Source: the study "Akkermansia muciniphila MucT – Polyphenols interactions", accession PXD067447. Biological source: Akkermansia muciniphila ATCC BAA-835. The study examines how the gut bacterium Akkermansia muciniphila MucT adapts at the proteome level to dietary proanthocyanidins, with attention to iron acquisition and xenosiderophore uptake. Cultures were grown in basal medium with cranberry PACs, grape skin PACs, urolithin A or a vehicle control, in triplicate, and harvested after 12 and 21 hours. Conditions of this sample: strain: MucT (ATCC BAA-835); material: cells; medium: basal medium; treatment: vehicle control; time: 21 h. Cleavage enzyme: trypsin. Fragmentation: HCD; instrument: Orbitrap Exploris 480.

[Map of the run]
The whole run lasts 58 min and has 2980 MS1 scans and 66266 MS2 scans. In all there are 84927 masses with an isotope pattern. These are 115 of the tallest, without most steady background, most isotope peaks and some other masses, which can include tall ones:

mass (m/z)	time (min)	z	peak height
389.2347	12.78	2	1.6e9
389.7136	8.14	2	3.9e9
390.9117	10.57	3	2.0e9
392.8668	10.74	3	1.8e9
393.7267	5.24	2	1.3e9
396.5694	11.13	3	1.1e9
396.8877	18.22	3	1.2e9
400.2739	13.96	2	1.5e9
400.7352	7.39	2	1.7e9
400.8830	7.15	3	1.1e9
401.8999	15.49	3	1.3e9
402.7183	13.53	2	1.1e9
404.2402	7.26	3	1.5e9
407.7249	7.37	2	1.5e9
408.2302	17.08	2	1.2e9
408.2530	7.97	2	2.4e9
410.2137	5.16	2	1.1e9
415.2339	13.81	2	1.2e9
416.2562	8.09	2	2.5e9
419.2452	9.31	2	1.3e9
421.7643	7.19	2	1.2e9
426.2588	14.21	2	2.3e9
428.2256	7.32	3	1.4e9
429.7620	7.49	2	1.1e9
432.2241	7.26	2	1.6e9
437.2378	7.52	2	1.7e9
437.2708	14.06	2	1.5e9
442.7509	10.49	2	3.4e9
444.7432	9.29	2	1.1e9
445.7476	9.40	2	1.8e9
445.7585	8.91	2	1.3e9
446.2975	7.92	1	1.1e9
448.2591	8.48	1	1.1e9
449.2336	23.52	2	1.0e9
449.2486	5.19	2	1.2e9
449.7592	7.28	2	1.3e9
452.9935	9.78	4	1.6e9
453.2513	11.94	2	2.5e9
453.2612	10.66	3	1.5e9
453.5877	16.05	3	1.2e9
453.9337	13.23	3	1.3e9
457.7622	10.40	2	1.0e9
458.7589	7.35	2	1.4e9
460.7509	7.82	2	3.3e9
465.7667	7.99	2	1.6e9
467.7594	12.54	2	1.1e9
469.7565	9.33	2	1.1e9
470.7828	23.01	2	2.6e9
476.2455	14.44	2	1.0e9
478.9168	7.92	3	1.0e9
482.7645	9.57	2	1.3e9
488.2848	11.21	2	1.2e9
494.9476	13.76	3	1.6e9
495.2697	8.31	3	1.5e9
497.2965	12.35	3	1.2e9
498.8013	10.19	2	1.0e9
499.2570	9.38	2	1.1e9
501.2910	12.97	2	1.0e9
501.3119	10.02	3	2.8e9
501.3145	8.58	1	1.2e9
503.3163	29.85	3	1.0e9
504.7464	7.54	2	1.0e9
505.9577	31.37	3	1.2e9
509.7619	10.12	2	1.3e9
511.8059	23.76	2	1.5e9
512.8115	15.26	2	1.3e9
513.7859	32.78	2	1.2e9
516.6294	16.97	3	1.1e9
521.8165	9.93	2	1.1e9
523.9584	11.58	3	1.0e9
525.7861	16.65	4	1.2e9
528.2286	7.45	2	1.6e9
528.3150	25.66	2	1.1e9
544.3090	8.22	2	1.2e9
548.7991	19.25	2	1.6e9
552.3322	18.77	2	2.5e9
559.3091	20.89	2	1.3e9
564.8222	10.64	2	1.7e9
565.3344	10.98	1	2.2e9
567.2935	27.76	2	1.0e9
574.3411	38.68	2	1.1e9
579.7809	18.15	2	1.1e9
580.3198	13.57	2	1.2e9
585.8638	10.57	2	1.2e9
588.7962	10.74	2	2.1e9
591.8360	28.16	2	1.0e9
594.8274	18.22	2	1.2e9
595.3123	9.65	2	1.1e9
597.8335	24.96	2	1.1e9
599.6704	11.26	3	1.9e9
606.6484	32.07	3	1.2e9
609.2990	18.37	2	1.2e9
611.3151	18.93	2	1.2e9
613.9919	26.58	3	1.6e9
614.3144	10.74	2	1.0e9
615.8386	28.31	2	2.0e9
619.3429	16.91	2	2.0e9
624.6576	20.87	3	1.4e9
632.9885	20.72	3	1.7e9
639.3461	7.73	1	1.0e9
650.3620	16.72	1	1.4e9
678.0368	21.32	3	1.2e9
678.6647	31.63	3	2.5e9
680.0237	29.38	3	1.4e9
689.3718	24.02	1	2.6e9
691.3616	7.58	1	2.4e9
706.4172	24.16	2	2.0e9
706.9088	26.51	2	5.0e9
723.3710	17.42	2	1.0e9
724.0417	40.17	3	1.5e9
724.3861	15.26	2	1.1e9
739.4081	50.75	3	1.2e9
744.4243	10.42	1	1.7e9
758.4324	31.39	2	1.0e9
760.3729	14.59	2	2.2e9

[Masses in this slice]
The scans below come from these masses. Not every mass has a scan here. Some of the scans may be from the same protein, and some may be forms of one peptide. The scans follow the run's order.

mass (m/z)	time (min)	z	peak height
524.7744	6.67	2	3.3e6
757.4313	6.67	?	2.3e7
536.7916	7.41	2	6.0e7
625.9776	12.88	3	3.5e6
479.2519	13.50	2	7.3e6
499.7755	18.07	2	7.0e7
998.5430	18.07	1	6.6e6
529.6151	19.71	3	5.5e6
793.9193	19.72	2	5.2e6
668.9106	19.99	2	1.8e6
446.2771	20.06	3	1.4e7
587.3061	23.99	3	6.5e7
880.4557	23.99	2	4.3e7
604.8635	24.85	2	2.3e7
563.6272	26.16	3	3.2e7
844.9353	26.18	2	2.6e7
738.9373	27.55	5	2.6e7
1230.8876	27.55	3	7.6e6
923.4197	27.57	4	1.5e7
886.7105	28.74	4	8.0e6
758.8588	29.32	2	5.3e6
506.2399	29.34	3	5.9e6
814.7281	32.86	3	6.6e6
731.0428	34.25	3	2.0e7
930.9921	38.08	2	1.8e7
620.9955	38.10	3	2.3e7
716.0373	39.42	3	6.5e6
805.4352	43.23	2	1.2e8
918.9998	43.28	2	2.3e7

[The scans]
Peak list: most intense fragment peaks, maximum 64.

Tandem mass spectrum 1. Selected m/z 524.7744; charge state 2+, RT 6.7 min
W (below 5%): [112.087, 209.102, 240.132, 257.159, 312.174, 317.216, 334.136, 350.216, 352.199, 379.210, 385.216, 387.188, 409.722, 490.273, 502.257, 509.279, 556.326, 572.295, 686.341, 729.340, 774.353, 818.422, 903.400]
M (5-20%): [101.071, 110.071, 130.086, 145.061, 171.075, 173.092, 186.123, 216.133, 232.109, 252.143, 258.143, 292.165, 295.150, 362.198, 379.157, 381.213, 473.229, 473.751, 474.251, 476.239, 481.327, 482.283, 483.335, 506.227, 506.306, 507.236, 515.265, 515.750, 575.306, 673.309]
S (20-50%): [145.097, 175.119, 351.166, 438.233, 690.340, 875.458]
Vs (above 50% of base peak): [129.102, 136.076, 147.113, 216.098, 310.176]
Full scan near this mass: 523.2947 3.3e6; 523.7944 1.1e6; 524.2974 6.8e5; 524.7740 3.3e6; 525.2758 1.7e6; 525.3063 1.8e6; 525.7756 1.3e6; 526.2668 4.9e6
Suggested sequence: TAGKDVNSQK picked at isotope +1 (0.99)
Annotation:
147.113  y1
362.198  y3
476.239  y4
575.306  y5
690.340  y6
818.422  y7
409.722  y7 2+
875.458  y8
438.233  y8 2+
473.751  y9 2+
173.092  b2
473.229  b5
572.295  b6
686.341  b7
387.188  b8 2+
129.102  y1-H2O
130.086  y1-NH3
257.159  y2-H2O
258.143  y2-NH3
673.309  y6-NH3
145.097  a2
515.265  p-H2O 2+
515.750  p-NH3 2+
101.071  imm(Q)
474.251  y9 2+ 13C

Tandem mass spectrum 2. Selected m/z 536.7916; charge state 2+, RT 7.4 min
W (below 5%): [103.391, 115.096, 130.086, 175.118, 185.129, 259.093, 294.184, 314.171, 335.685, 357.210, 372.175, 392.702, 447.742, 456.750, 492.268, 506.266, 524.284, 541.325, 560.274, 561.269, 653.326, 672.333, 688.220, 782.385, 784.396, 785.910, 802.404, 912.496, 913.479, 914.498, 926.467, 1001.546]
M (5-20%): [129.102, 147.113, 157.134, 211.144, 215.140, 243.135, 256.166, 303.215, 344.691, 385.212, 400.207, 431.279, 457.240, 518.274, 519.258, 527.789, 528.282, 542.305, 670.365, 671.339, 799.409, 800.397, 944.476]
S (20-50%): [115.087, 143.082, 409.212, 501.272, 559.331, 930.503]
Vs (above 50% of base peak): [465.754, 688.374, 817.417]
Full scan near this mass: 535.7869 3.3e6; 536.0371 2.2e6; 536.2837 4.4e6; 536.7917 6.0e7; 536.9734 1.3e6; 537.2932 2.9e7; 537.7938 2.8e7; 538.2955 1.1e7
Suggested sequence: AALEEQQRK (0.99)
Annotation:
147.113  y1
303.215  y2
559.331  y4
688.374  y5
344.691  y5 2+
817.417  y6
409.212  y6 2+
930.503  y7
465.754  y7 2+
1001.546  y8
501.272  y8 2+
143.082  b2
256.166  b3
385.212  b4
926.467  b8
129.102  y1-H2O
130.086  y1-NH3
542.305  y4-NH3
670.365  y5-H2O
335.685  y5-H2O 2+
799.409  y6-H2O
800.397  y6-NH3
400.207  y6-H2O 2+
912.496  y7-H2O
913.479  y7-NH3
456.750  y7-H2O 2+
457.240  y7-NH3 2+
492.268  y8-H2O 2+
115.087  a2
357.210  a4
527.789  p-H2O 2+
528.282  p-NH3 2+
157.134  int AL-CO
185.129  int AL
215.140  int LE-CO
243.135  int LE
259.093  int EE
314.171  int ALE
372.175  int LEE

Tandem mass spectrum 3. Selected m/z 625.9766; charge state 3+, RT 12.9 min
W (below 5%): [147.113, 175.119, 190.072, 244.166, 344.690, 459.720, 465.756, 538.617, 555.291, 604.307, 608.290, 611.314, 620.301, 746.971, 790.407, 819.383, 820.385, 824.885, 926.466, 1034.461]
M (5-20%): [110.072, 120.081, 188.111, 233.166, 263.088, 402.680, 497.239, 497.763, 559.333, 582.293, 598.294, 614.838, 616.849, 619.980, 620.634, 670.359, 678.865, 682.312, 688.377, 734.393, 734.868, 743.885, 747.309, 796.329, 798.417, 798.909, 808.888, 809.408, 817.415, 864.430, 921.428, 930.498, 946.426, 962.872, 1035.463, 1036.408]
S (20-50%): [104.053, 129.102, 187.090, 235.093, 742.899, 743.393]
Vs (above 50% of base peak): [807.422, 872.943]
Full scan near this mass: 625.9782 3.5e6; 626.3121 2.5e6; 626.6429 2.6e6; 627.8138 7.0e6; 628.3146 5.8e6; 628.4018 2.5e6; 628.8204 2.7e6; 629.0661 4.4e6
Relative to scan 2, the neutral mass is about 803.34 Da heavier. Recurring here: scan 2's y1, y4, y5, y5 2+, y6, y7 and y7 2+. Moved by the same mass: that scan's b2 to 946.426 (b8 here).
Suggested sequence: MMEQQRAALEEQQRK (0.99)
Annotation:
147.113  y1
559.333  y4
688.377  y5
344.690  y5 2+
817.415  y6
930.498  y7
465.756  y7 2+
614.838  y10 2+
678.865  y11 2+
742.899  y12 2+
807.422  y13 2+
538.617  y13 3+
872.943  y14 2+
582.293  y14 3+
263.088  b2
402.680  b6 2+
946.426  b8
129.102  y1-H2O
670.359  y5-H2O
734.393  y12-NH3 2+
798.417  y13-H2O 2+
798.909  y13-NH3 2+
864.430  y14-NH3 2+
235.093  a2
619.980  p-H2O 3+
620.301  p-NH3 3+
104.053  imm(M)
620.634  p-NH3 3+ 13C

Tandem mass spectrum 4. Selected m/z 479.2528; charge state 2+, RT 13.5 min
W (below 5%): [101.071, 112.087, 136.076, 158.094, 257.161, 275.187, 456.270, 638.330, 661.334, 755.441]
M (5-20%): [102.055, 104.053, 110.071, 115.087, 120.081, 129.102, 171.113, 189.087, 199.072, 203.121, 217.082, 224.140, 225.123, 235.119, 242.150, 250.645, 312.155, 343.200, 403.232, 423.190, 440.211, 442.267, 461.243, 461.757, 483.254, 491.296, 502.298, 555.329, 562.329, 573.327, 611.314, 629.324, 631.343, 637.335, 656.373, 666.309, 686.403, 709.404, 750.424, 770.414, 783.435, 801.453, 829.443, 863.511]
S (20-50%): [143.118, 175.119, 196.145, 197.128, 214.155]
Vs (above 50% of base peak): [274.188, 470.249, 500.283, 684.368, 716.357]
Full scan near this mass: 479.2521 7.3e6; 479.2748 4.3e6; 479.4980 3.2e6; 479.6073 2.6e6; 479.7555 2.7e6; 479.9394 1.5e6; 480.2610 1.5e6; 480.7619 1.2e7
Suggested sequence: QLSEPEVR (0.99)
Annotation:
175.119  y1
274.188  y2
403.232  y3
500.283  y4
250.645  y4 2+
629.324  y5
716.357  y6
829.443  y7
242.150  b2
158.094  y1-NH3
257.161  y2-NH3
483.254  y4-NH3
611.314  y5-H2O
224.140  b2-H2O
225.123  b2-NH3
312.155  b3-NH3
440.211  b4-H2O
666.309  b6-H2O
101.071  a1
214.155  a2
470.249  p-H2O 2+
189.087  int SE-CO
199.072  int SE-H2O
217.082  int SE
102.055  imm(E)
112.087  imm(R-NH3)

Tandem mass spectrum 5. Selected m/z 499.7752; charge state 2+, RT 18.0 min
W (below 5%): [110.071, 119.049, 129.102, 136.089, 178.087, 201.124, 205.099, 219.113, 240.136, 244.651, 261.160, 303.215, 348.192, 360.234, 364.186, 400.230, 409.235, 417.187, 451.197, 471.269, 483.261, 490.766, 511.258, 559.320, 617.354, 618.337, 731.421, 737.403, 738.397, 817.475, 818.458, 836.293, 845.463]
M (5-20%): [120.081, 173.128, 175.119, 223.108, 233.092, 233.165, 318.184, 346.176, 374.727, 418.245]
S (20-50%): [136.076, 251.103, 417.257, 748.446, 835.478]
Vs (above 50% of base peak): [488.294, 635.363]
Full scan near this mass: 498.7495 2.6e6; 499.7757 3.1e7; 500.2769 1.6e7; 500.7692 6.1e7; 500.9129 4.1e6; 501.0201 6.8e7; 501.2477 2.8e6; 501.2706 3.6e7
Suggested sequence: YSIFAGGKR (0.99)
Annotation:
175.119  y1
303.215  y2
360.234  y3
417.257  y4
488.294  y5
244.651  y5 2+
635.363  y6
318.184  y6 2+
748.446  y7
374.727  y7 2+
835.478  y8
418.245  y8 2+
251.103  b2
364.186  b3
511.258  b4
400.230  y4-NH3
471.269  y5-NH3
618.337  y6-NH3
731.421  y7-NH3
817.475  y8-H2O
818.458  y8-NH3
409.235  y8-H2O 2+
233.092  b2-H2O
346.176  b3-H2O
223.108  a2
483.261  a4
490.766  p-H2O 2+
173.128  int SI-CO
201.124  int SI
219.113  int FA
233.165  int IF-CO
261.160  int IF
348.192  int SIF
120.081  imm(F)
136.076  imm(Y)

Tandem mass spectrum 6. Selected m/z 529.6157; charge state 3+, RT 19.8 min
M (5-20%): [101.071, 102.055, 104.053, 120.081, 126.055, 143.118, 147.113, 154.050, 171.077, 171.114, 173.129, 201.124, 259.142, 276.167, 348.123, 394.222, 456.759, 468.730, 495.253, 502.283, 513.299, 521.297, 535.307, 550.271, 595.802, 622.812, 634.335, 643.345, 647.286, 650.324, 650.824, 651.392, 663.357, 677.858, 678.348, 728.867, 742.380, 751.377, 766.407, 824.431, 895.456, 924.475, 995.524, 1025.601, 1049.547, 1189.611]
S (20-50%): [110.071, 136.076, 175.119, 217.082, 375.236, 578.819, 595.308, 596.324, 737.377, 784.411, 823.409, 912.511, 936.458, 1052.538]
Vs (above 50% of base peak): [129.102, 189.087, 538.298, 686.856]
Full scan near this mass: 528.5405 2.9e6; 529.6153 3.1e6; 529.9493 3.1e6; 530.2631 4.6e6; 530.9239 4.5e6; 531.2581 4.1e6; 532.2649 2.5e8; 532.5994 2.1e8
Suggested sequence: IGVQHGATGDIYVTR (0.99)
Annotation:
175.119  y1
276.167  y2
375.236  y3
538.298  y4
651.392  y5
766.407  y6
924.475  y8
995.524  y9
1052.538  y10
1189.611  y11
595.308  y11 2+
737.377  y14 2+
171.114  b2
535.307  b5
663.357  b7
936.458  b10
468.730  b10 2+
1049.547  b11
259.142  y2-NH3
650.324  y12-H2O 2+
650.824  y12-NH3 2+
728.867  y14-NH3 2+
143.118  a2
173.129  int VT-CO
201.124  int VT
101.071  imm(Q)
110.071  imm(H)
136.076  imm(Y)

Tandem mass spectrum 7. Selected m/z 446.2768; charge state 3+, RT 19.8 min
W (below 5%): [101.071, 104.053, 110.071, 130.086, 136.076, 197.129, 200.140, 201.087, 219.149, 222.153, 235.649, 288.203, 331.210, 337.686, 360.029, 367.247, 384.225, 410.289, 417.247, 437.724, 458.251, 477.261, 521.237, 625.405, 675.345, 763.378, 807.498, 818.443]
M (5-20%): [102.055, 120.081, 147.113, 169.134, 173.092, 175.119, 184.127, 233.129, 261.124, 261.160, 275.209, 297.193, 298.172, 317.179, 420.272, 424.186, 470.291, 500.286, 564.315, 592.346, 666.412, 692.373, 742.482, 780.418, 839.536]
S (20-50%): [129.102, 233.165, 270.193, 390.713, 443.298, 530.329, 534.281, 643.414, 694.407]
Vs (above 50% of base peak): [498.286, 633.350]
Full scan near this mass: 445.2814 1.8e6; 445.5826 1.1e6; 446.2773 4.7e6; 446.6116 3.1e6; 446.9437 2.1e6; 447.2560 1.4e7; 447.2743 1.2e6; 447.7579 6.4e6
Suggested sequence: RLPMPVLSPAKK (0.99)
Annotation:
147.113  y1
275.209  y2
443.298  y4
222.153  y4 2+
530.329  y5
643.414  y6
742.482  y7
839.536  y8
420.272  y8 2+
270.193  b2
367.247  b3
184.127  b3 2+
498.286  b4
298.172  b5 2+
694.407  b6
807.498  b7
129.102  y1-H2O
130.086  y1-NH3
625.405  y6-H2O
175.119  b3-H2O 2+
470.291  a4
666.412  a6
169.134  int PV-CO
197.129  int PV
200.140  int AK
297.193  int PAK
384.225  int SPAK
104.053  imm(M)

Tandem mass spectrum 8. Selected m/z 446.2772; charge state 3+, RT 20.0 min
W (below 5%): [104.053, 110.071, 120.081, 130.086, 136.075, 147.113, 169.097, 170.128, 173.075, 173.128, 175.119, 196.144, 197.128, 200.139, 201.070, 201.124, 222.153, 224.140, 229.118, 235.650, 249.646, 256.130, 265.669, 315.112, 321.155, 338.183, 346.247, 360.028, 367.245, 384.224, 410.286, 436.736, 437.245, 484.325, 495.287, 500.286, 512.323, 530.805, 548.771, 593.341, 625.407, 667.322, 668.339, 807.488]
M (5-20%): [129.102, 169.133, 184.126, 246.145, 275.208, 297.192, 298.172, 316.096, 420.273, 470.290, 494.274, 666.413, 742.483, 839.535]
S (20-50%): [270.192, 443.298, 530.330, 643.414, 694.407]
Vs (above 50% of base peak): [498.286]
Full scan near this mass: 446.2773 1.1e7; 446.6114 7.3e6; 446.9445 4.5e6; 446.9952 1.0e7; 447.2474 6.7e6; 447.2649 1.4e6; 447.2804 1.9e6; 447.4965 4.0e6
Same precursor as scan 7 and at about the same time. The peaks in common include scan 7's y2, y4, y4 2+, y5, y6, y7, y8 and y8 2+.
Suggested sequence: RLPMPVLSPAKK (0.99)
Annotation:
147.113  y1
275.208  y2
346.247  y3
443.298  y4
222.153  y4 2+
530.330  y5
265.669  y5 2+
643.414  y6
742.483  y7
839.535  y8
420.273  y8 2+
270.192  b2
367.245  b3
184.126  b3 2+
498.286  b4
249.646  b4 2+
298.172  b5 2+
694.407  b6
807.488  b7
129.102  y1-H2O
130.086  y1-NH3
512.323  y5-H2O
625.407  y6-H2O
175.119  b3-H2O 2+
470.290  a4
666.413  a6
169.097  int PA
169.133  int PV-CO
173.128  int LS-CO
197.128  int PV
200.139  int AK
201.124  int LS
256.130  int SPA
297.192  int PAK
384.224  int SPAK
104.053  imm(M)

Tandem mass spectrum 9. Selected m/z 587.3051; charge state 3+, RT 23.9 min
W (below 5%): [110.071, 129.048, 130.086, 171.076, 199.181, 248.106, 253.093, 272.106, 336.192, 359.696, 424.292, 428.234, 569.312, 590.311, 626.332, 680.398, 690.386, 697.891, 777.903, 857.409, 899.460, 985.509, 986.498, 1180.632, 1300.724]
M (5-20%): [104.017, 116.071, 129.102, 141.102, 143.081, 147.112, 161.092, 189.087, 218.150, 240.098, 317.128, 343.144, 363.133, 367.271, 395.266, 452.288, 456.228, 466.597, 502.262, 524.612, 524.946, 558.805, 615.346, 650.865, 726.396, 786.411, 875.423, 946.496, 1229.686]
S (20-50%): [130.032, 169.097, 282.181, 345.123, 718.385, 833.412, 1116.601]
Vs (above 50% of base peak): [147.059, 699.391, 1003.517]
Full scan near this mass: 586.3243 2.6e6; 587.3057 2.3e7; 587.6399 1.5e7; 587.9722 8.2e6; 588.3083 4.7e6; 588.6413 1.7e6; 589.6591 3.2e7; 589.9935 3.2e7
Suggested sequence: STC[Propionamide]PALIGLDGARSEAK (0.90)
Annotation:
147.112  y1
218.150  y2
718.385  y7
359.696  y7 2+
833.412  y8
946.496  y9
1003.517  y10
502.262  y10 2+
1116.601  y11
558.805  y11 2+
1229.686  y12
615.346  y12 2+
1300.724  y13
650.865  y13 2+
699.391  y14 2+
466.597  y14 3+
786.411  y15 2+
524.612  y15 3+
189.087  b2
363.133  b3
129.102  y1-H2O
130.086  y1-NH3
985.509  y10-H2O
986.498  y10-NH3
690.386  y14-H2O 2+
777.903  y15-NH3 2+
171.076  b2-H2O
345.123  b3-H2O
161.092  a2
141.102  int PA-CO
169.097  int PA
272.106  int C[Propionamide]P
282.181  int PAL
343.144  int C[Propionamide]PA
395.266  int PALI
452.288  int PALIG
456.228  int C[Propionamide]PAL
524.946  y15 3+ 13C

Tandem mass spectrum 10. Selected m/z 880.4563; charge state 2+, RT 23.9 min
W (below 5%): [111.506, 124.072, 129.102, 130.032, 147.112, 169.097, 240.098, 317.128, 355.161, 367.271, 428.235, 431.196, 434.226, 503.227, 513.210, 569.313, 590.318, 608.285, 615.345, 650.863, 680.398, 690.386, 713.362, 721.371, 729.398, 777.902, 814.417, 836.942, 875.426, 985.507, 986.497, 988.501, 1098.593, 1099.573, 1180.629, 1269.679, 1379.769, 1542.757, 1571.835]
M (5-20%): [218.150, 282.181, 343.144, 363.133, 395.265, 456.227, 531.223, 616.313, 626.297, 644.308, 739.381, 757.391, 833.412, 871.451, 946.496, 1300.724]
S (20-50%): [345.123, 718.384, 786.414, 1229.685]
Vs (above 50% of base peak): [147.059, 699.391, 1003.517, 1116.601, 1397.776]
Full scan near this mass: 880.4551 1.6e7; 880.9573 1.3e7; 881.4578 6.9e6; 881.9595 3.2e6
Same neutral mass as scan 9, in a different charge state and at about the same time. The peaks in common include that scan's y10, y11, y12, y12 2+, y13, y13 2+, y14 2+ and y15 2+.
Suggested sequence: STC[Propionamide]PALIGLDGARSEAK (0.90)
Annotation:
147.112  y1
218.150  y2
434.226  y4
718.384  y7
833.412  y8
946.496  y9
1003.517  y10
1116.601  y11
1229.685  y12
615.345  y12 2+
1300.724  y13
650.863  y13 2+
1397.776  y14
699.391  y14 2+
1571.835  y15
786.414  y15 2+
836.942  y16 2+
363.133  b3
531.223  b5
644.308  b6
757.391  b7
814.417  b8
1542.757  b15
129.102  y1-H2O
985.507  y10-H2O
986.497  y10-NH3
1098.593  y11-H2O
1099.573  y11-NH3
1379.769  y14-H2O
690.386  y14-H2O 2+
777.902  y15-NH3 2+
345.123  b3-H2O
513.210  b5-H2O
626.297  b6-H2O
739.381  b7-H2O
503.227  a5
616.313  a6
729.398  a7
871.451  p-H2O 2+
169.097  int PA
282.181  int PAL
343.144  int C[Propionamide]PA
395.265  int PALI
456.227  int C[Propionamide]PAL

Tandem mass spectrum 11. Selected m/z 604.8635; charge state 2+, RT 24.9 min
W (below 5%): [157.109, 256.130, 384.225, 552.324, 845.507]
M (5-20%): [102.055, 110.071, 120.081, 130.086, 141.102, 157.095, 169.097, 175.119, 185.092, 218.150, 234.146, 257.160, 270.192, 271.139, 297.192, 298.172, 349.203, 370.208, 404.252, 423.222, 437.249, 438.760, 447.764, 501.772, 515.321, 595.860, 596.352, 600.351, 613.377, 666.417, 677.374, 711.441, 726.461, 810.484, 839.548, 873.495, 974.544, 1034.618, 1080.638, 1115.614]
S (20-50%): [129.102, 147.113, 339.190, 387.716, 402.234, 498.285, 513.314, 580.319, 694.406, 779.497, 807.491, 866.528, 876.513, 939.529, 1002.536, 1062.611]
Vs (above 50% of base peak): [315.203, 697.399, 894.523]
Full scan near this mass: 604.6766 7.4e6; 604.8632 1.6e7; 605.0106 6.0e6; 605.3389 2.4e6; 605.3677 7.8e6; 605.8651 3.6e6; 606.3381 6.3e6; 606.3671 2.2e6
Compared with scan 7, this peptide measures about 128.10 Da lighter. Shared peaks include that scan's b2, b4, b5 2+, b6, b7 and y1. Moved by the same mass: scan 7's y4 to 315.203 (y3 here), y5 to 402.234 (y4 here), y6 to 515.321 (y5 here), y8 to 711.441 (y7 here).
Suggested sequence: RLPMPVLSPAK (0.99)
Annotation:
147.113  y1
218.150  y2
315.203  y3
402.234  y4
515.321  y5
711.441  y7
939.529  y9
270.192  b2
498.285  b4
298.172  b5 2+
694.406  b6
807.491  b7
404.252  b7 2+
894.523  b8
447.764  b8 2+
1062.611  b10
129.102  y1-H2O
130.086  y1-NH3
297.192  y3-H2O
384.225  y4-H2O
677.374  b6-NH3
339.190  b6-NH3 2+
876.513  b8-H2O
438.760  b8-H2O 2+
974.544  b9-NH3
779.497  a7
866.528  a8
1034.618  a10
595.860  p-H2O 2+
596.352  p-NH3 2+
185.092  int SP
256.130  int SPA
Likely also present: APRPSAPPVELPSPAVAR, 3+, precursor 604.68. Ions: b2 169.097, y1 175.119, y5 513.314, b6 580.319, y6 600.351, y7 697.399, y8 810.484, b9 873.495, b10 1002.536, b11 1115.614

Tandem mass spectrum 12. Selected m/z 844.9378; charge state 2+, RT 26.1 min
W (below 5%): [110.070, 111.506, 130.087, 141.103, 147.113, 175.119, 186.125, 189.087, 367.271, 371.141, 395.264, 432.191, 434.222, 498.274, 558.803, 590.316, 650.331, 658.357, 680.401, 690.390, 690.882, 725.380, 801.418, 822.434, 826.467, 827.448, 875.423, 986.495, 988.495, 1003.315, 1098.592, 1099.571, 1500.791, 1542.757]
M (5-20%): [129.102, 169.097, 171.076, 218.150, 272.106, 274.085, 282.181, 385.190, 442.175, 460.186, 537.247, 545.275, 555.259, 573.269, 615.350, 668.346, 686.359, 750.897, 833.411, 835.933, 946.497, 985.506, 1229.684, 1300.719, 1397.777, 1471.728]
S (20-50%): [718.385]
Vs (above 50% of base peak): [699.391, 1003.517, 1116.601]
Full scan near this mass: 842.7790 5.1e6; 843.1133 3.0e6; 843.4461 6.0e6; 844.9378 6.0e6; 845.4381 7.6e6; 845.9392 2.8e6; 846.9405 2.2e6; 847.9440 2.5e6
Against scan 9, the neutral mass is about 71.03 Da lighter. Recurring here: that scan's y9, y10, y11, y11 2+, y12, y12 2+, y13 and y14 2+. Shifted by that mass, divided by the ion's charge: scan 9's y15 2+ to 750.897.
Suggested sequence: STCPALIGLDGARSEAK (0.99)
Annotation:
147.113  y1
218.150  y2
434.222  y4
718.385  y7
833.411  y8
946.497  y9
1003.517  y10
1116.601  y11
558.803  y11 2+
1229.684  y12
615.350  y12 2+
1300.719  y13
1397.777  y14
699.391  y14 2+
1500.791  y15
750.897  y15 2+
801.418  y16 2+
189.087  b2
460.186  b5
573.269  b6
686.359  b7
1471.728  b15
1542.757  b16
129.102  y1-H2O
130.087  y1-NH3
985.506  y10-H2O
986.495  y10-NH3
1098.592  y11-H2O
1099.571  y11-NH3
690.390  y14-H2O 2+
690.882  y14-NH3 2+
171.076  b2-H2O
274.085  b3-H2O
371.141  b4-H2O
442.175  b5-H2O
555.259  b6-H2O
668.346  b7-H2O
432.191  a5
545.275  a6
658.357  a7
835.933  p-H2O 2+
141.103  int PA-CO
169.097  int PA
272.106  int CPA
282.181  int PAL
385.190  int CPAL
395.264  int PALI

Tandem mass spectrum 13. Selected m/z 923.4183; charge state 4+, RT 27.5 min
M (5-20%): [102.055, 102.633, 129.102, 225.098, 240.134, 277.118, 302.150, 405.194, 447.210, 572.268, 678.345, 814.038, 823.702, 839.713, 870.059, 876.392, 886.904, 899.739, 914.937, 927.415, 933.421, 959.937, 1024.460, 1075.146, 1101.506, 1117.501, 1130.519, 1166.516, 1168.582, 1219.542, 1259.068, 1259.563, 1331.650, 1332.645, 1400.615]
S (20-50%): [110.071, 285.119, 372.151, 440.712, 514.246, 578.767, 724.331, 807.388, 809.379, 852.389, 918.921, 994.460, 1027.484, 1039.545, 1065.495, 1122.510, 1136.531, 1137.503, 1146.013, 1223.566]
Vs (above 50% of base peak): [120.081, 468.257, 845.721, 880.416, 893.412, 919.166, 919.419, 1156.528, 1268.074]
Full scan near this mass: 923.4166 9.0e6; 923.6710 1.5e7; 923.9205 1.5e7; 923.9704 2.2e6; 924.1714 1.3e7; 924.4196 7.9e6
Suggested sequence: RPVDPEDAFEPFGWEKNNDSHSAATPSHSISHE (0.99)
Annotation:
285.119  y2
372.151  y3
572.268  y5
893.412  y8
447.210  y8 2+
994.460  y9
1065.495  y10
1136.531  y11
1223.566  y12
724.331  y14 2+
959.937  y18 2+
1024.460  y19 2+
1117.501  y20 2+
1146.013  y21 2+
1219.542  y22 2+
1268.074  y23 2+
845.721  y23 3+
1075.146  y29 3+
468.257  b4
809.379  b7
405.194  b7 2+
880.416  b8
440.712  b8 2+
1027.484  b9
514.246  b9 2+
1156.528  b10
578.767  b10 2+
886.904  b15 2+
1122.510  b19 2+
899.739  b24 3+
933.421  b25 3+
1137.503  y21-NH3 2+
1259.068  y23-H2O 2+
1259.563  y23-NH3 2+
918.921  p-H2O 4+
919.166  p-NH3 4+
225.098  int SH
277.118  int FE
302.150  int PFG
102.055  imm(E)
110.071  imm(H)
120.081  imm(F)
919.419  p-NH3 4+ 13C
Likely also present: GSLEKYEPYGDYVVVK, 2+, precursor 923.47. Ions: b6 678.345, b7 807.388, y9 1039.545, y10 1168.582, y11 1331.650

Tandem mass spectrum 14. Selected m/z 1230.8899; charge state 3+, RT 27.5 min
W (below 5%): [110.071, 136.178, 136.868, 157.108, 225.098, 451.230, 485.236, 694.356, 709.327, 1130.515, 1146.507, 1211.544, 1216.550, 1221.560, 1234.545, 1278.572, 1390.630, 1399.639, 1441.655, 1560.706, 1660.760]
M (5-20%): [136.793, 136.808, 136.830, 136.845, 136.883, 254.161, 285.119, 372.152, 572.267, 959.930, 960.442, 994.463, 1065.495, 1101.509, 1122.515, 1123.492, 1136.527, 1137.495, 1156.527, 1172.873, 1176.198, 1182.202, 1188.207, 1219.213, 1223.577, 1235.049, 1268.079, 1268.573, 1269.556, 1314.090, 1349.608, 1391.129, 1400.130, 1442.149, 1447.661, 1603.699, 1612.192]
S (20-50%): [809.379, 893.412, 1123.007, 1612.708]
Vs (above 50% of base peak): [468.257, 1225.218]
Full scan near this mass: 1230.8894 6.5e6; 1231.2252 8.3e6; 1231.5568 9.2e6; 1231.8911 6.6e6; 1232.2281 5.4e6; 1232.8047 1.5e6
The same neutral mass as scan 13, at another charge and at about the same time. Shared peaks include scan 13's y5, y8, y9, y10, y11, y12, y18 2+ and y23 2+.
Suggested sequence: RPVDPEDAFEPFGWEKNNDSHSAATPSHSISHE (0.99)
Annotation:
285.119  y2
372.152  y3
485.236  y4
572.267  y5
709.327  y6
893.412  y8
994.463  y9
1065.495  y10
1136.527  y11
1223.577  y12
1447.661  y14
959.930  y18 2+
1268.079  y23 2+
1441.655  y26 2+
1612.192  y29 2+
1146.507  y31 3+
254.161  b2
468.257  b4
694.356  b6
809.379  b7
1156.527  b10
1122.515  b19 2+
1234.545  b21 2+
1399.639  b25 2+
1603.699  b29 2+
1137.495  y21-NH3 2+
451.230  b4-NH3
1269.556  b22-NH3 2+
1390.630  b25-H2O 2+
1391.129  b25-NH3 2+
1225.218  p-NH3 3+
225.098  int SH
110.071  imm(H)
1235.049  b21 2+ 13C
1400.130  b25 2+ 13C

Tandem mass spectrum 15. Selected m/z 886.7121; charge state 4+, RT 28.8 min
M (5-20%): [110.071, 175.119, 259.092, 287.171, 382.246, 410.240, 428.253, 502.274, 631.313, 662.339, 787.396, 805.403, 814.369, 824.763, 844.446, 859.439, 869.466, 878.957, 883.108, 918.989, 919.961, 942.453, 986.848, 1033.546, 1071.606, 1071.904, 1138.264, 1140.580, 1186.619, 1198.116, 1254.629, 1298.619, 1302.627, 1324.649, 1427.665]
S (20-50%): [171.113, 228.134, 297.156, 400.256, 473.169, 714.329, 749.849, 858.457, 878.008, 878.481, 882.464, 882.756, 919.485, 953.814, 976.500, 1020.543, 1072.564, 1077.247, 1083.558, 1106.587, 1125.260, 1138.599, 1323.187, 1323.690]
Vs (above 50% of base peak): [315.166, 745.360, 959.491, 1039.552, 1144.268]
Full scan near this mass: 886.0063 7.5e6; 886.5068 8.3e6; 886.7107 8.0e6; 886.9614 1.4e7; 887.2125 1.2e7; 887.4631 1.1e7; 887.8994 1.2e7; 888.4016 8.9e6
Suggested sequence: IGGSIGTVTLHNDIVDSQKVADHNITINEAQQR (0.99)
Annotation:
175.119  y1
502.274  y4
631.313  y5
745.360  y6
858.457  y7
959.491  y8
1072.564  y9
1186.619  y10
1323.690  y11
662.339  y11 2+
976.500  y17 2+
1083.558  y19 2+
1254.629  y22 2+
953.814  y25 3+
986.848  y26 3+
1125.260  y31 3+
1144.268  y32 3+
171.113  b2
228.134  b3
315.166  b4
428.253  b5
824.763  b24 3+
942.453  y8-NH3
297.156  b4-H2O
410.240  b5-H2O
287.171  a4
400.256  a5
882.464  p-NH3 4+
110.071  imm(H)

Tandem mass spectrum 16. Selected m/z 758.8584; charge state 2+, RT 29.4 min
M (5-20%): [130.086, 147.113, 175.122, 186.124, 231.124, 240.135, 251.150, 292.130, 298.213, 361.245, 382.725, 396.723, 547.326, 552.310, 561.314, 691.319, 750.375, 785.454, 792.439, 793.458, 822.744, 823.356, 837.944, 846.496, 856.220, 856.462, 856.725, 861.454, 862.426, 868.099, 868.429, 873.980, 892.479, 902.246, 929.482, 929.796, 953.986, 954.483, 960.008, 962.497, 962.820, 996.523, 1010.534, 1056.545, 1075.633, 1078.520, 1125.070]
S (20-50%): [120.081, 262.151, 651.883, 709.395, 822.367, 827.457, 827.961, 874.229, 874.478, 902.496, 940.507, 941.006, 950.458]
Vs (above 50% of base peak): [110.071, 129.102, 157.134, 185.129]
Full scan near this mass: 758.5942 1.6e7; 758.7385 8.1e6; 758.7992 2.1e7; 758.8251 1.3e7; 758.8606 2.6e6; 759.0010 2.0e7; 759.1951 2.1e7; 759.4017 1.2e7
Suggested sequence: SGFFQKMMEQQR (0.90)
Annotation:
175.122  y1
691.319  y5
822.367  y6
950.458  y7
1078.520  y8
292.130  b3
120.081  imm(F)

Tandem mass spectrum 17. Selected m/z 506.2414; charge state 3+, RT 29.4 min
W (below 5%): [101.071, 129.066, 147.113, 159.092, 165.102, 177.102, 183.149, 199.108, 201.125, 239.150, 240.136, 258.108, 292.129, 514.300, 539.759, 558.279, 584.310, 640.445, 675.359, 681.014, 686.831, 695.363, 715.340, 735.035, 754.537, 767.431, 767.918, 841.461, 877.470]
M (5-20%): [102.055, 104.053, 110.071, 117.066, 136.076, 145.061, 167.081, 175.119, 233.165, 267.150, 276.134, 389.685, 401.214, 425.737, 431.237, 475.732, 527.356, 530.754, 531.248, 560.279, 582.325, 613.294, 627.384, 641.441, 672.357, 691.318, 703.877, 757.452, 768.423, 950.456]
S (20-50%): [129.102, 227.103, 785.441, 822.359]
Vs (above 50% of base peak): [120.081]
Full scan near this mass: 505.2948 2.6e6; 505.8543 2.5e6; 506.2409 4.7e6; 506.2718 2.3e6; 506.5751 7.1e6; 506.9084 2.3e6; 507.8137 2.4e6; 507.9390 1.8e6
The same neutral mass as scan 16, at another charge and at about the same time. The peaks in common include that scan's b3, y1, y5, y6 and y7.
Suggested sequence: SGFFQKMMEQQR (0.99)
Annotation:
175.119  y1
431.237  y3
560.279  y4
691.318  y5
822.359  y6
950.456  y7
475.732  y7 2+
539.759  y8 2+
613.294  y9 2+
686.831  y10 2+
715.340  y11 2+
145.061  b2
292.129  b3
530.754  y8-H2O 2+
531.248  y8-NH3 2+
117.066  a2
258.108  int EQ
276.134  int FQ
101.071  imm(Q)
102.055  imm(E)
104.053  imm(M)
120.081  imm(F)

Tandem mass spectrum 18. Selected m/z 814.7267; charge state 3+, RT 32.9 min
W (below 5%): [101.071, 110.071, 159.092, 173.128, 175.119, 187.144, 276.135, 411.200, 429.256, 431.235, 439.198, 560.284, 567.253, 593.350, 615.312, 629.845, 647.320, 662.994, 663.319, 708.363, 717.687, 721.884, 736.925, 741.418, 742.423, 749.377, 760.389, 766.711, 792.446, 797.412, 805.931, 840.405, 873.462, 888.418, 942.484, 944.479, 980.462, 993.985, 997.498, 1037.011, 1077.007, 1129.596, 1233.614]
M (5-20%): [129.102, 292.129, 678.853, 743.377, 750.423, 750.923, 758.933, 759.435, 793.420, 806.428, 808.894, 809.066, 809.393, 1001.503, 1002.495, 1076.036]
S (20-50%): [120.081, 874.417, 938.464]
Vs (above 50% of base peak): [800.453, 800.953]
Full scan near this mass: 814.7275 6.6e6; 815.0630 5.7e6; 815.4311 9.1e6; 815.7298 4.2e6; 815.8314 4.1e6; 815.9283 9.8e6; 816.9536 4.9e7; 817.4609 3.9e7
Compared with scan 17, the neutral mass is about 925.46 Da heavier. Shared peaks include that scan's b3, y1, y3 and y4. Moved by the same mass, divided by the ion's charge: scan 17's y7 2+ to 938.464 (y15 2+ here), y8 2+ to 1002.495 (y16 2+ here), y9 2+ to 1076.036 (y17 2+ here).
Suggested sequence: SGFFQKMMEQQRAALEEQQR (0.99)
Annotation:
175.119  y1
431.235  y3
560.284  y4
944.479  y8
678.853  y11 2+
743.377  y12 2+
808.894  y13 2+
874.417  y14 2+
938.464  y15 2+
1002.495  y16 2+
1076.036  y17 2+
717.687  y17 3+
766.711  y18 3+
292.129  b3
439.198  b4
567.253  b5
993.985  y16-NH3 2+
411.200  a4
101.071  imm(Q)
120.081  imm(F)

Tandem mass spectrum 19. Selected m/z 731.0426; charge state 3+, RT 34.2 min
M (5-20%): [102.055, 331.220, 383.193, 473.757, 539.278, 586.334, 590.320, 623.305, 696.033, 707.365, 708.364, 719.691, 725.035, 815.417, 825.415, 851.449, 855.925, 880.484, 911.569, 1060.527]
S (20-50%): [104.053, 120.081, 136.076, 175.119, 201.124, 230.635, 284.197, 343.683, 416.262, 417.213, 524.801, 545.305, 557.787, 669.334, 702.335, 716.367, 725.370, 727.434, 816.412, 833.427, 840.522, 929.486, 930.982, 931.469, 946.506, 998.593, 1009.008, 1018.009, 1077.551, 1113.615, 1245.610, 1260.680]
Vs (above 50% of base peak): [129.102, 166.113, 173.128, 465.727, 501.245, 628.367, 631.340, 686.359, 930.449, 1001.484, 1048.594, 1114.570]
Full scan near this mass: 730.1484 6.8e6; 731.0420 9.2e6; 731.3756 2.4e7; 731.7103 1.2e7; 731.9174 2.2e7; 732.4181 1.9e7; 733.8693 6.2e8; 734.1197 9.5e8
Suggested sequence: C[Propionamide]RTQAALDALMIFPEERR (0.70) or something unlisted (0.30)
Annotation:
175.119  y1
331.220  y2
166.113  y2 2+
230.635  y3 2+
686.359  y5
343.683  y5 2+
833.427  y6
417.213  y6 2+
946.506  y7
473.757  y7 2+
1077.551  y8
539.278  y8 2+
631.340  y10 2+
930.982  y16 2+
702.335  b6
815.417  b7
930.449  b8
465.727  b8 2+
1001.484  b9
501.245  b9 2+
1114.570  b10
557.787  b10 2+
1245.610  b11
623.305  b11 2+
1009.008  b17 2+
669.334  y5-NH3
929.486  y7-NH3
1060.527  y8-NH3
725.035  p-H2O 3+
725.370  p-NH3 3+
102.055  imm(E)
104.053  imm(M)
120.081  imm(F)

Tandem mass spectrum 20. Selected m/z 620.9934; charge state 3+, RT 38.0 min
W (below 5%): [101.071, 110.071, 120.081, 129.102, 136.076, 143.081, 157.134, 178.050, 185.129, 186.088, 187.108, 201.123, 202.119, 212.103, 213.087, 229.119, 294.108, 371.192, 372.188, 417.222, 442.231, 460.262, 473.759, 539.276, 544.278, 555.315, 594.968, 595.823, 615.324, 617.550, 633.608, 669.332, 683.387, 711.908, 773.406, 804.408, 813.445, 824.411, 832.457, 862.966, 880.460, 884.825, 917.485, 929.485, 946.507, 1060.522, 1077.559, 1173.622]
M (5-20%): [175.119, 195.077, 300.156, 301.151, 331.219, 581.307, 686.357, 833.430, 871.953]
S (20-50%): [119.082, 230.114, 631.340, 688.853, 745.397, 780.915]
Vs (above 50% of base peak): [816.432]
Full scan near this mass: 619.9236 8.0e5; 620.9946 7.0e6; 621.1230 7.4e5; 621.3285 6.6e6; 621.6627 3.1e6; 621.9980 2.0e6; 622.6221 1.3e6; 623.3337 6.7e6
Suggested sequence: TQAALDALMIFPEERR (0.99)
Annotation:
175.119  y1
331.219  y2
460.262  y3
686.357  y5
833.430  y6
417.222  y6 2+
946.507  y7
473.759  y7 2+
1077.559  y8
539.276  y8 2+
595.823  y9 2+
631.340  y10 2+
688.853  y11 2+
745.397  y12 2+
780.915  y13 2+
816.432  y14 2+
880.460  y15 2+
230.114  b2
301.151  b3
372.188  b4
669.332  y5-NH3
929.485  y7-NH3
1060.522  y8-NH3
871.953  y15-NH3 2+
212.103  b2-H2O
213.087  b2-NH3
202.119  a2
615.324  p-NH3 3+
143.081  int AA
157.134  int AL-CO
185.129  int AL
201.123  int LD-CO
229.119  int LD
300.156  int ALD
371.192  int AALD
101.071  imm(Q)
120.081  imm(F)

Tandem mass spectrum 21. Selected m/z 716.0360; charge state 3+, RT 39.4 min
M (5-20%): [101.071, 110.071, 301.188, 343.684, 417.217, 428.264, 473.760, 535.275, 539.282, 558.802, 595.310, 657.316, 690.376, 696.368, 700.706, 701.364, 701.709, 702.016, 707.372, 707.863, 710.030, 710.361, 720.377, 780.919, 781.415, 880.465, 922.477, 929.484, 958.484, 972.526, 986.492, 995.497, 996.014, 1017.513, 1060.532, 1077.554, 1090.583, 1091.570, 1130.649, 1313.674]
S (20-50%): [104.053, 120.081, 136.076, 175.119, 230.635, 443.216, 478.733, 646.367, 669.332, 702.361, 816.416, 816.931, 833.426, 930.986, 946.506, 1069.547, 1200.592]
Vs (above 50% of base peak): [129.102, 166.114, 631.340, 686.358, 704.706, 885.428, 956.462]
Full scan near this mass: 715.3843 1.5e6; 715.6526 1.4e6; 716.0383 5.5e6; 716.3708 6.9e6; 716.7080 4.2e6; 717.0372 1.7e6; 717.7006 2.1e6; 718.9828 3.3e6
Against scan 20, this peptide measures about 285.13 Da heavier. Shared peaks include scan 20's y6 2+, y7, y7 2+, y8, y8 2+, y10 2+, y13 2+ and y15 2+. Moved by the same mass: scan 20's b4 to 657.316 (b6 here).
Suggested sequence: [Delta:H(2)C(2)]-CRTQAALDALMIFPEERR (0.55) or something unlisted (0.45)
Annotation:
175.119  y1
166.114  y2 2+
230.635  y3 2+
686.358  y5
343.684  y5 2+
833.426  y6
417.217  y6 2+
946.506  y7
473.760  y7 2+
1077.554  y8
539.282  y8 2+
631.340  y10 2+
780.919  y13 2+
880.465  y15 2+
930.986  y16 2+
657.316  b6
885.428  b8
443.216  b8 2+
956.462  b9
478.733  b9 2+
1069.547  b10
535.275  b10 2+
1200.592  b11
1313.674  b12
986.492  b17 2+
669.332  y5-NH3
929.484  y7-NH3
1060.532  y8-NH3
922.477  y16-NH3 2+
710.030  p-H2O 3+
710.361  p-NH3 3+
101.071  imm(Q)
104.053  imm(M)
120.081  imm(F)
781.415  y13 2+ 13C

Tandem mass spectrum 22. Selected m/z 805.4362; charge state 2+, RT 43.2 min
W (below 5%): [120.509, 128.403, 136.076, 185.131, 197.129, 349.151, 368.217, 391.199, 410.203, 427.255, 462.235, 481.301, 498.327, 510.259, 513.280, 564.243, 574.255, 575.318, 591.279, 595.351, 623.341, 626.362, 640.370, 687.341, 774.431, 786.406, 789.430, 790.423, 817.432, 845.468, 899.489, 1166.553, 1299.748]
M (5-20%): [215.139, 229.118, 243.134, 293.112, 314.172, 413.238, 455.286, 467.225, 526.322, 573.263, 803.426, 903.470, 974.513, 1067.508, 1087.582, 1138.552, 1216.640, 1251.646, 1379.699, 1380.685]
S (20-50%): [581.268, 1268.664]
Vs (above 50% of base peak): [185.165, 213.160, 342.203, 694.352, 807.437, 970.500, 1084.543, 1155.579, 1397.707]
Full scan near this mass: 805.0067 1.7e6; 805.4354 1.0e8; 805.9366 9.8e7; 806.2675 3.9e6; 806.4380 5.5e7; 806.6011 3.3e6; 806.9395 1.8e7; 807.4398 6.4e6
Suggested sequence: LVELANYLLNREY (0.99)
Annotation:
467.225  y3
581.268  y4
694.352  y5
807.437  y6
970.500  y7
1084.543  y8
1155.579  y9
1268.664  y10
1397.707  y11
213.160  b2
342.203  b3
455.286  b4
526.322  b5
640.370  b6
803.426  b7
1299.748  b11
293.112  y2-H2O
564.243  y4-NH3
789.430  y6-H2O
1067.508  y8-NH3
1138.552  y9-NH3
1251.646  y10-NH3
1379.699  y11-H2O
1380.685  y11-NH3
623.341  b6-NH3
786.406  b7-NH3
899.489  b8-NH3
185.165  a2
498.327  a5
215.139  int EL-CO
229.118  int VE
243.134  int EL
314.172  int ELA
349.151  int ANY
391.199  int NYL
413.238  int VELA
462.235  int LANY
513.280  int LNRE
136.076  imm(Y)

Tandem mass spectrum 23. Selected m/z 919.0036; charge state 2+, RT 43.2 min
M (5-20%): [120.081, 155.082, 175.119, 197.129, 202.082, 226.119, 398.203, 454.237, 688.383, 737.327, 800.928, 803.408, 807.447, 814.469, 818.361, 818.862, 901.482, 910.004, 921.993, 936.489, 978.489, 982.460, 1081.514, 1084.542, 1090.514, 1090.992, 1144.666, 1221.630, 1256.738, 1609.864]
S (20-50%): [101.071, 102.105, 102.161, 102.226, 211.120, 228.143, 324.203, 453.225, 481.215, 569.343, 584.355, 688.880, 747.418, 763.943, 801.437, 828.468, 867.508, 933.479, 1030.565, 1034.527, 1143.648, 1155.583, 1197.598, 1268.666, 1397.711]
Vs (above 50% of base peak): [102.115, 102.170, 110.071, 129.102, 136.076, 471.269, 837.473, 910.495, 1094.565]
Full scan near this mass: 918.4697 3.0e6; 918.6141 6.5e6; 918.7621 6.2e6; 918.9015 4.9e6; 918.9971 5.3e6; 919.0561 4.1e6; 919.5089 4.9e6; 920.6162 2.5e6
Relative to scan 22, this peptide measures about 227.13 Da heavier. Shared peaks include scan 22's y8, y9, y10 and y11. Shifted by that mass: scan 22's b3 to 569.343 (b5 here), b6 to 867.508 (b8 here), b7 to 1030.565 (b9 here).
Suggested sequence: ARLVELANYLLNREY (0.99)
Annotation:
1084.542  y8
1155.583  y9
1268.666  y10
1397.711  y11
1609.864  y13
228.143  b2
569.343  b5
867.508  b8
1030.565  b9
1143.648  b10
1256.738  b11
763.943  b13 2+
828.468  b14 2+
211.120  b2-NH3
324.203  b3-NH3
910.004  p-H2O 2+
910.495  p-NH3 2+
136.076  imm(Y)

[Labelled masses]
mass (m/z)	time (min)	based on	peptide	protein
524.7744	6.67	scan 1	TAGKDVNSQK picked at isotope +1	Polyprenyl synthetase (B2URK4)
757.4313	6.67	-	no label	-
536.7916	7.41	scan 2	AALEEQQRK	yidC
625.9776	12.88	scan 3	MMEQQRAALEEQQRK	yidC
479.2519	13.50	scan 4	QLSEPEVR	Polyprenyl synthetase (B2URK4)
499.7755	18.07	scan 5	YSIFAGGKR	Polyprenyl synthetase (B2URK4)
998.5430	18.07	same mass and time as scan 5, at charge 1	YSIFAGGKR	Polyprenyl synthetase (B2URK4)
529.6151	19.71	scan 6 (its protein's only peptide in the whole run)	IGVQHGATGDIYVTR	Putative glutamine transport system permease protein GlnP (B2UKZ5) (rests on one peptide)
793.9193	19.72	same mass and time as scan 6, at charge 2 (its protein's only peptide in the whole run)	IGVQHGATGDIYVTR	Putative glutamine transport system permease protein GlnP (B2UKZ5) (rests on one peptide)
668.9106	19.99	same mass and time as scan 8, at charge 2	RLPMPVLSPAKK	yidC
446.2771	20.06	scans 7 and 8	RLPMPVLSPAKK	yidC
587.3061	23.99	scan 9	STC[Propionamide]PALIGLDGARSEAK	Polyprenyl synthetase (B2URK4)
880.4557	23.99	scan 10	STC[Propionamide]PALIGLDGARSEAK	Polyprenyl synthetase (B2URK4)
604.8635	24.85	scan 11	RLPMPVLSPAK	yidC
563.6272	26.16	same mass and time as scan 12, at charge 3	STCPALIGLDGARSEAK	Polyprenyl synthetase (B2URK4)
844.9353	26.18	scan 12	STCPALIGLDGARSEAK	Polyprenyl synthetase (B2URK4)
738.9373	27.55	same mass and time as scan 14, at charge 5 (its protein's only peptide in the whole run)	RPVDPEDAFEPFGWEKNNDSHSAATPSHSISHE	Amino acid permease-associated region (B2UL95) (rests on one peptide)
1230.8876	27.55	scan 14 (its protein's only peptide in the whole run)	RPVDPEDAFEPFGWEKNNDSHSAATPSHSISHE	Amino acid permease-associated region (B2UL95) (rests on one peptide)
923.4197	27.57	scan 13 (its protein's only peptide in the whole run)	RPVDPEDAFEPFGWEKNNDSHSAATPSHSISHE	Amino acid permease-associated region (B2UL95) (rests on one peptide)
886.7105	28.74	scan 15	IGGSIGTVTLHNDIVDSQKVADHNITINEAQQR	yidC
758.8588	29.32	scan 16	SGFFQKMMEQQR	yidC
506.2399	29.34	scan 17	SGFFQKMMEQQR	yidC
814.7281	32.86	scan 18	SGFFQKMMEQQRAALEEQQR	yidC
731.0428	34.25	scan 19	C[Propionamide]RTQAALDALMIFPEERR (uncertain)	Polyprenyl synthetase (B2URK4), if the peptide is right
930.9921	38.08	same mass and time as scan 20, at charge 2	TQAALDALMIFPEERR	Polyprenyl synthetase (B2URK4)
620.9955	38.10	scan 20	TQAALDALMIFPEERR	Polyprenyl synthetase (B2URK4)
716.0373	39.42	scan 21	[Delta:H(2)C(2)]-CRTQAALDALMIFPEERR (uncertain)	Polyprenyl synthetase (B2URK4), if the peptide is right
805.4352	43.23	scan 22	LVELANYLLNREY	Polyprenyl synthetase (B2URK4)
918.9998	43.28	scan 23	ARLVELANYLLNREY	Polyprenyl synthetase (B2URK4)

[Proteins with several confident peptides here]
- Scans 1, 4, 5, 9, 10, 12, 20, 22 and 23: 7 peptides of Polyprenyl synthetase (Amuc_1264, B2URK4). These scans cover residues 41-49, 169-176, 238-264 and 267-297 of its 297 residues. Scans 19 and 21 may belong here too.
- Scans 2, 3, 7, 8, 11, 15, 16, 17 and 18: 7 peptides of Membrane protein insertase YidC (yidC, B2URJ4). These scans cover residues 99-131, 581-592 and 595-615 of its 628 residues.